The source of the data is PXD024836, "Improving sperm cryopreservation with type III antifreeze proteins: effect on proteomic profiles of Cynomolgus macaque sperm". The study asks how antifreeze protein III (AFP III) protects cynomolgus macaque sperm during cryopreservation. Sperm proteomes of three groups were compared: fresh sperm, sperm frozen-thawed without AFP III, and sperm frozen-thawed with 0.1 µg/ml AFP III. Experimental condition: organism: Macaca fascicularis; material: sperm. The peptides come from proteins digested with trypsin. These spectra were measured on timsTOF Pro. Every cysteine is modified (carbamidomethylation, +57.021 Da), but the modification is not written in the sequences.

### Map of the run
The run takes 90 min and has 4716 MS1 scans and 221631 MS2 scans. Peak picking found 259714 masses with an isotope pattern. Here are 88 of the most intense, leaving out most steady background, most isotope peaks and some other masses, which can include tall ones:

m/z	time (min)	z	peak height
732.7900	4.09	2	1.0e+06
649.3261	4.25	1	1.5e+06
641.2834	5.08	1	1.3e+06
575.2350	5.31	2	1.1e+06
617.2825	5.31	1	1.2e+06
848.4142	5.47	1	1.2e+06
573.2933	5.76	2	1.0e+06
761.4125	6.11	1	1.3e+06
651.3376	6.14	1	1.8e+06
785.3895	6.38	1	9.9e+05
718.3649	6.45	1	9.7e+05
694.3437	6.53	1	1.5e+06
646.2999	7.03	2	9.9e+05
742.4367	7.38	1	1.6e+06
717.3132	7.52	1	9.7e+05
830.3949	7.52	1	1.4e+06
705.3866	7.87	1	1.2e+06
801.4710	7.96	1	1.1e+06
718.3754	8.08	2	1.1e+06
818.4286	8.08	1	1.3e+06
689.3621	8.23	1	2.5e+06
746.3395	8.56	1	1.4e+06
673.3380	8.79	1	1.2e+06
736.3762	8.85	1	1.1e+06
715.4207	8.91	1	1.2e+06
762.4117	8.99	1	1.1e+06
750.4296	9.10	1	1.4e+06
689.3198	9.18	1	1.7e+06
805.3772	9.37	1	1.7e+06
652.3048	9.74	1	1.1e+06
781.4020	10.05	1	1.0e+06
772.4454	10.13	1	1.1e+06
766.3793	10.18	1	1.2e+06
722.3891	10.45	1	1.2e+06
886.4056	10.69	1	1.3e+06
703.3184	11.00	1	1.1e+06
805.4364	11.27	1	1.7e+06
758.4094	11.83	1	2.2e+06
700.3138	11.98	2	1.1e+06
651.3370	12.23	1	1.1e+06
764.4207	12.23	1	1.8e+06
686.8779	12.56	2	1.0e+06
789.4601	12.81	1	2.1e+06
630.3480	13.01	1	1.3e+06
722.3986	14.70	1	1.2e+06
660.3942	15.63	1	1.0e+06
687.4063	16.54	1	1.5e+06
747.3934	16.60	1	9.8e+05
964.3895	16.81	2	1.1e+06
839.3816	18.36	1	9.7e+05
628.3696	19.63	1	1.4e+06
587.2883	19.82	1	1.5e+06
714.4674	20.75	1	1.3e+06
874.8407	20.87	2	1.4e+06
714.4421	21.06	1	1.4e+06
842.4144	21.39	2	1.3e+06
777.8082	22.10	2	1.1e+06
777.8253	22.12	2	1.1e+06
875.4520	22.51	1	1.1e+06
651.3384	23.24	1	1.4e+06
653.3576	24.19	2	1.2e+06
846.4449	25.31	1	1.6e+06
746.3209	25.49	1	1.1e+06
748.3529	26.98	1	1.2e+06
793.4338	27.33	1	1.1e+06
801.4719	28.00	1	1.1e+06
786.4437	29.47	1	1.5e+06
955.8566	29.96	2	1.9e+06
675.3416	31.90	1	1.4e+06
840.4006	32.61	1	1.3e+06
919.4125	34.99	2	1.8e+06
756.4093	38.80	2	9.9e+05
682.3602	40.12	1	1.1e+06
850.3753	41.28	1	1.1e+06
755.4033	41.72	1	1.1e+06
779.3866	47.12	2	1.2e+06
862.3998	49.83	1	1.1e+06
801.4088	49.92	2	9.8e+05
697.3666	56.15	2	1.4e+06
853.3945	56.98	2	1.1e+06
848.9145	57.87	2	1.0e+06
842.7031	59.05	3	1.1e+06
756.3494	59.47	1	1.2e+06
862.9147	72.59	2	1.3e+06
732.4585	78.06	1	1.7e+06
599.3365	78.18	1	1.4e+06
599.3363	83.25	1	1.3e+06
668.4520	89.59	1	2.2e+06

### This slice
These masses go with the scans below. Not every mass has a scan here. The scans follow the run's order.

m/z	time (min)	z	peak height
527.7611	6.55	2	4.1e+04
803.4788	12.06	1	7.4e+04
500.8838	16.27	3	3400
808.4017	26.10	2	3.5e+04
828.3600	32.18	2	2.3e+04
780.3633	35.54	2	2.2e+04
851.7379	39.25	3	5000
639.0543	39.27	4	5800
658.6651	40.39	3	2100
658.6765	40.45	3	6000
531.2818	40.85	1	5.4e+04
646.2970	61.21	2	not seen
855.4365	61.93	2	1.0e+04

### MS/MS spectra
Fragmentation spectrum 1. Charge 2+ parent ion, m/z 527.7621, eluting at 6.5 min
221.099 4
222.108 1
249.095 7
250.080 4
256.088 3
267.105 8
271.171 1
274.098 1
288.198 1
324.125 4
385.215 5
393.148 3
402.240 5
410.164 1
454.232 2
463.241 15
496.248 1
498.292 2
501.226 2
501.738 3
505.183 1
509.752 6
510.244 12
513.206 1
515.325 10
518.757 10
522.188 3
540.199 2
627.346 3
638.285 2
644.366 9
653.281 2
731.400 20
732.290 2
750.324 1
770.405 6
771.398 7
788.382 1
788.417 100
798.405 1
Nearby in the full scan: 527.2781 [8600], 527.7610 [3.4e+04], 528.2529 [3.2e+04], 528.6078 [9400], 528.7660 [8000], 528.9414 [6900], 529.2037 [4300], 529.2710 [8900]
What each peak is: {"288.198": "y2", "402.240": "y3", "515.325": "y4", "644.366": "y5", "731.400": "y6", "788.417": "y7", "463.241": "y8++", "267.105": "b2", "324.125": "b3", "540.199": "b5", "653.281": "b6", "271.171": "y2-NH3", "385.215": "y3-NH3", "498.292": "y4-NH3", "627.346": "y5-NH3", "770.405": "y7-H2O", "771.398": "y7-NH3", "454.232": "y8-H2O++", "249.095": "b2-H2O", "393.148": "b4-H2O", "522.188": "b5-H2O", "518.757": "p-H2O++", "256.088": "internal GSE-H2O", "274.098": "internal GSE"}
First choice: EHGSELNLR (very high, 99%)

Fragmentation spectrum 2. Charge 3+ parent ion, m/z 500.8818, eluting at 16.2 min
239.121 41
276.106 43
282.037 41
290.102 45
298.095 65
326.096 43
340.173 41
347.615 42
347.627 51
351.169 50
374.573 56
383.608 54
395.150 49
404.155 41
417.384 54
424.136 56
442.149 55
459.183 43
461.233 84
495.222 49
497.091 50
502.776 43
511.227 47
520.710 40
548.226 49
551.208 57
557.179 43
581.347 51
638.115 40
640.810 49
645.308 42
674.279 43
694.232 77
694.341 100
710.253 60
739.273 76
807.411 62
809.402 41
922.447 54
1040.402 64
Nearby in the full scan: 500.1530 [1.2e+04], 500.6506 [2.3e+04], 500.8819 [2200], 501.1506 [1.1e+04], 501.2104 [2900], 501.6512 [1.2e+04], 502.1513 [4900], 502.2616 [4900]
What each peak is: {"694.341": "y5", "807.411": "y6", "922.447": "y7", "298.095": "b2", "442.149": "b4", "694.232": "b6", "347.627": "b6++", "461.233": "y3-NH3", "424.136": "b4-H2O"}
First choice: HCSGHDLSEW(+31.99)LK (very low, 35%)

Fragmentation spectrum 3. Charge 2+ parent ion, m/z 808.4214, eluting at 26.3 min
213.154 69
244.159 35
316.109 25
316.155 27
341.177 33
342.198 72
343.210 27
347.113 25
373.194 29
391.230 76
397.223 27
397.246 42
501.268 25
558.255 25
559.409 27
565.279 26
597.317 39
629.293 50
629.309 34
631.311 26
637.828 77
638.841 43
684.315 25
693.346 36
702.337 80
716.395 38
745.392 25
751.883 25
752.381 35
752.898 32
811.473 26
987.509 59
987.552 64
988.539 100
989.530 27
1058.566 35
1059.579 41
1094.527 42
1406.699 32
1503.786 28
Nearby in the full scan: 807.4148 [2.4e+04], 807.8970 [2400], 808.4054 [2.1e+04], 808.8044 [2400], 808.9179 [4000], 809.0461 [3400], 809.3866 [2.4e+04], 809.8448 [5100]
What each peak is: {"391.230": "y3", "987.552": "y8", "1058.566": "y9", "637.828": "y11++", "751.883": "y13++", "342.198": "b3", "629.309": "b6", "693.346": "y12-H2O++", "1094.527": "b10-H2O", "597.317": "internal PEKEI", "752.381": "y13++ isotope"}
First choice: LVESEAPEKEIFPK (high, 90%)

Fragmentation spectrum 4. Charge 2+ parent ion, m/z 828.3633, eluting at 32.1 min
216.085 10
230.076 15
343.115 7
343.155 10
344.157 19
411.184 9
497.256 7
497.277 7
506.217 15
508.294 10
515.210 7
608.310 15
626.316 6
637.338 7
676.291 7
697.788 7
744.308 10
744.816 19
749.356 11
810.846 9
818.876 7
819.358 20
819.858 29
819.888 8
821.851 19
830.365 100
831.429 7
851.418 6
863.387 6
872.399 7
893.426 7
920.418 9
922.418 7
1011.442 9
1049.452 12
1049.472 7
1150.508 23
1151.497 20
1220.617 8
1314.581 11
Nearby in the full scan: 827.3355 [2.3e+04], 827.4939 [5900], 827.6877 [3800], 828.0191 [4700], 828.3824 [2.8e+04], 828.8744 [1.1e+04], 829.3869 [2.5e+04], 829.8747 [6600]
What each peak is: {"749.356": "y6", "863.387": "y7", "920.418": "y8", "1049.472": "y9", "1150.508": "y10", "230.076": "b2", "343.155": "b3", "506.217": "b4", "819.358": "p-H2O++", "819.858": "p-NH3++"}
First choice: DNLYTEGNNTMDLR (very high, 99%)

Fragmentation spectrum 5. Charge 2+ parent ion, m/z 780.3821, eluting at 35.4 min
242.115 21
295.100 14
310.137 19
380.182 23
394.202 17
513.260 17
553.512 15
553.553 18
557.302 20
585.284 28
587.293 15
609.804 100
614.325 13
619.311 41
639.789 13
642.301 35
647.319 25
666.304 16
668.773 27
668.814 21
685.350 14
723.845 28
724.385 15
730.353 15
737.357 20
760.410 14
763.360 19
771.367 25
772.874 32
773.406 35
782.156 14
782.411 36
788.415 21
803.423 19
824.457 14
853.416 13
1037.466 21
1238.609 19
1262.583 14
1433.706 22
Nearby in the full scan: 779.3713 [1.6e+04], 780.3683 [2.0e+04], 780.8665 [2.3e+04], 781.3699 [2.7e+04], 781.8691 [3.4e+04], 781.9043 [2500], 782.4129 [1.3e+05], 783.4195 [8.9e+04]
What each peak is: {"1262.583": "y11", "513.260": "b5", "642.301": "b6"}
First choice: TPVSQEDALNLMNK (low, 60%); alternatively AVDATREAQELNSR (very low, 5%)
More than one sequence is compatible with the scan.

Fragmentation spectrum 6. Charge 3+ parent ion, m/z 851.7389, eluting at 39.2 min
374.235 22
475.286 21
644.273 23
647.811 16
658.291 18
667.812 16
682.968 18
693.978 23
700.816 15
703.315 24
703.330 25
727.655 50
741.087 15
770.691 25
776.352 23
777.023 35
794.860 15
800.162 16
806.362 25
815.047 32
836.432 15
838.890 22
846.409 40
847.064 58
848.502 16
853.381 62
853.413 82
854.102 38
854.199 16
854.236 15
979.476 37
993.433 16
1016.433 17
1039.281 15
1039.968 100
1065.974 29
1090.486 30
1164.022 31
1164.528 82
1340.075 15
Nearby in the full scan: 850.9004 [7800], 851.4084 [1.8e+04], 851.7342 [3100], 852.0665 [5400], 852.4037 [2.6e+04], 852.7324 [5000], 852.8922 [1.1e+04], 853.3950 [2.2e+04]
What each peak is: {"979.476": "y8", "1039.968": "y17++", "1090.486": "y18++", "1164.022": "y19++", "776.352": "y19+++", "374.235": "b3", "475.286": "b4", "1164.528": "y19++ isotope"}
First choice: ILFTPEENKDYSHTLTCVTER (low, 60%)

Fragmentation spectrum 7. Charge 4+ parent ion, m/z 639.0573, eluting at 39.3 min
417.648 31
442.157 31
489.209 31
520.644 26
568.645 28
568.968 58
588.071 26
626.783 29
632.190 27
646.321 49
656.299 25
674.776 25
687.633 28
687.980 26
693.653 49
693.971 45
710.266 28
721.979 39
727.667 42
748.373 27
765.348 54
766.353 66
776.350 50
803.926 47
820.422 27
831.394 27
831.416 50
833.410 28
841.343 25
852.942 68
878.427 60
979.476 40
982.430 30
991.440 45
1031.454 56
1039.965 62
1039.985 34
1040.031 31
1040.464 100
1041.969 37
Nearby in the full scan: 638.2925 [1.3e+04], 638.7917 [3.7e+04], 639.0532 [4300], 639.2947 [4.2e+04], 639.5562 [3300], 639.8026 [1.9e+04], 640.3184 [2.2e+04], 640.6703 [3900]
What each peak is: {"765.348": "y6", "878.427": "y7", "979.476": "y8", "991.440": "y16++", "1039.965": "y17++", "693.653": "y17+++", "776.350": "y19+++", "982.430": "y16-H2O++", "1031.454": "y17-NH3++", "1040.464": "y17++ isotope"}
First choice: ILFTPEENKDYSHTLTCVTER (high, 90%)

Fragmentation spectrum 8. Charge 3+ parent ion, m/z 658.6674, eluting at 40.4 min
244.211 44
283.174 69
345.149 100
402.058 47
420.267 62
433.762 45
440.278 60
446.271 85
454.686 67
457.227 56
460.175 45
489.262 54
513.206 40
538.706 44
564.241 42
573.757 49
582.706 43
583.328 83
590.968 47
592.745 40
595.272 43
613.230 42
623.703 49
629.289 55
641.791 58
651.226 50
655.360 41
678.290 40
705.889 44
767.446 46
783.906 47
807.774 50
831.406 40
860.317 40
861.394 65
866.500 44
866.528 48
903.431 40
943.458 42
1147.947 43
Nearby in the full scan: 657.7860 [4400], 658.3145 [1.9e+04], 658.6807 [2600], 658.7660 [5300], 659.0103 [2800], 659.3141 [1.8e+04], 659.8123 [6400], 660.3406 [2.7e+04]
What each peak is: {"446.271": "y4", "583.328": "y5", "767.446": "y7", "866.528": "y8", "433.762": "y8++", "655.360": "y12++", "705.889": "y13++", "564.241": "b6", "783.906": "y15-H2O++", "460.175": "b5-NH3"}
First choice: QGGFSSTQDTVVALHALSR (high, 90%)

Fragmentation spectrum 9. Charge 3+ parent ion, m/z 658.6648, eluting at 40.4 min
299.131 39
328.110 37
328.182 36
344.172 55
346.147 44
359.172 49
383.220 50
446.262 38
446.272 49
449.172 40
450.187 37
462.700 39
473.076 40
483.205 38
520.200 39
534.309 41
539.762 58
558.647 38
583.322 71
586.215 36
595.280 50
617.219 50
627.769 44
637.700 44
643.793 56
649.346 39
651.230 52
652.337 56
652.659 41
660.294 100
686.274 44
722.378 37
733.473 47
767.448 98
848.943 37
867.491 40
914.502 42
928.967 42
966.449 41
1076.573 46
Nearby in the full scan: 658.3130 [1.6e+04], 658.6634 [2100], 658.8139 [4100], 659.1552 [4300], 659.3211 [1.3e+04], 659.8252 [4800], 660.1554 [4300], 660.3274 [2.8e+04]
Same precursor as scan 8 and at about the same time. Shared peaks include that scan's y4, y5 and y7.
What each peak is: {"446.272": "y4", "583.322": "y5", "767.448": "y7", "652.659": "p-H2O+++"}
First choice: QGGFSSTQDTVVALHALSR (low, 60%)

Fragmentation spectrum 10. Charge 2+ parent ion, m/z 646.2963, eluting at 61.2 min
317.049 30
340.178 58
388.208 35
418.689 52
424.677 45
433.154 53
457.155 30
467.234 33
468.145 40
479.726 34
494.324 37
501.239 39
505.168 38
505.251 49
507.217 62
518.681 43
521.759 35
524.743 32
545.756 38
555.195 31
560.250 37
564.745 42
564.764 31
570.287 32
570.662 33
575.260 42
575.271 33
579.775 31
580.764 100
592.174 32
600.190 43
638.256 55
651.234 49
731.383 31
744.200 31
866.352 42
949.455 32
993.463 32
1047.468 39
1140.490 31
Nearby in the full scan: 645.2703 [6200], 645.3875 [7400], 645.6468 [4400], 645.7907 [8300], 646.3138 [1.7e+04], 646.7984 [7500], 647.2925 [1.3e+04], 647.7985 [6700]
What each peak is: no assignments
First choice: not identified

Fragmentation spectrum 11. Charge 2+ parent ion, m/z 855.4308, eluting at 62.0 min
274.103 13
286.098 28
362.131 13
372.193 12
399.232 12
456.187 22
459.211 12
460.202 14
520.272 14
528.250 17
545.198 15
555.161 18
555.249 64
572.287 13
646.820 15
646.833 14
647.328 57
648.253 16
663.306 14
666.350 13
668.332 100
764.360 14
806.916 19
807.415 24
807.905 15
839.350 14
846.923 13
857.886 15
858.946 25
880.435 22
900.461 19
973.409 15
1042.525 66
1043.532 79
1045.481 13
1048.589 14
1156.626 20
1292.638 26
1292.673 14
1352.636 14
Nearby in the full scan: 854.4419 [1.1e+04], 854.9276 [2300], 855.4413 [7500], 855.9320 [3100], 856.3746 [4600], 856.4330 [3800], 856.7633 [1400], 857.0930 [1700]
What each peak is: {"880.435": "y8", "1352.636": "y12", "668.332": "y12-NH3++", "846.923": "p-NH3++"}
First choice: LMLCALQTIYGAEAR (very low, 35%); alternatively PGDWVIPANAGLGTWR (very low, 20%)
More than one sequence is compatible with the scan.

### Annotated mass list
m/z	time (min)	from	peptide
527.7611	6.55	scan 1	EHGSELNLR
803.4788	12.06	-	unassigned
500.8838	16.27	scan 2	HCSGHDLSEW(+31.99)LK (only a guess)
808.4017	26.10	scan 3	LVESEAPEKEIFPK
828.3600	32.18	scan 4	DNLYTEGNNTMDLR
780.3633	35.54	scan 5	TPVSQEDALNLMNK (uncertain)
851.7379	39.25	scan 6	ILFTPEENKDYSHTLTCVTER (uncertain)
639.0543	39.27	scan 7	ILFTPEENKDYSHTLTCVTER
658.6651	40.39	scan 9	QGGFSSTQDTVVALHALSR (uncertain)
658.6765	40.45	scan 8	QGGFSSTQDTVVALHALSR
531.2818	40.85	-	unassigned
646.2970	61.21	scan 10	unassigned
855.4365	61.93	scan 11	LMLCALQTIYGAEAR (only a guess)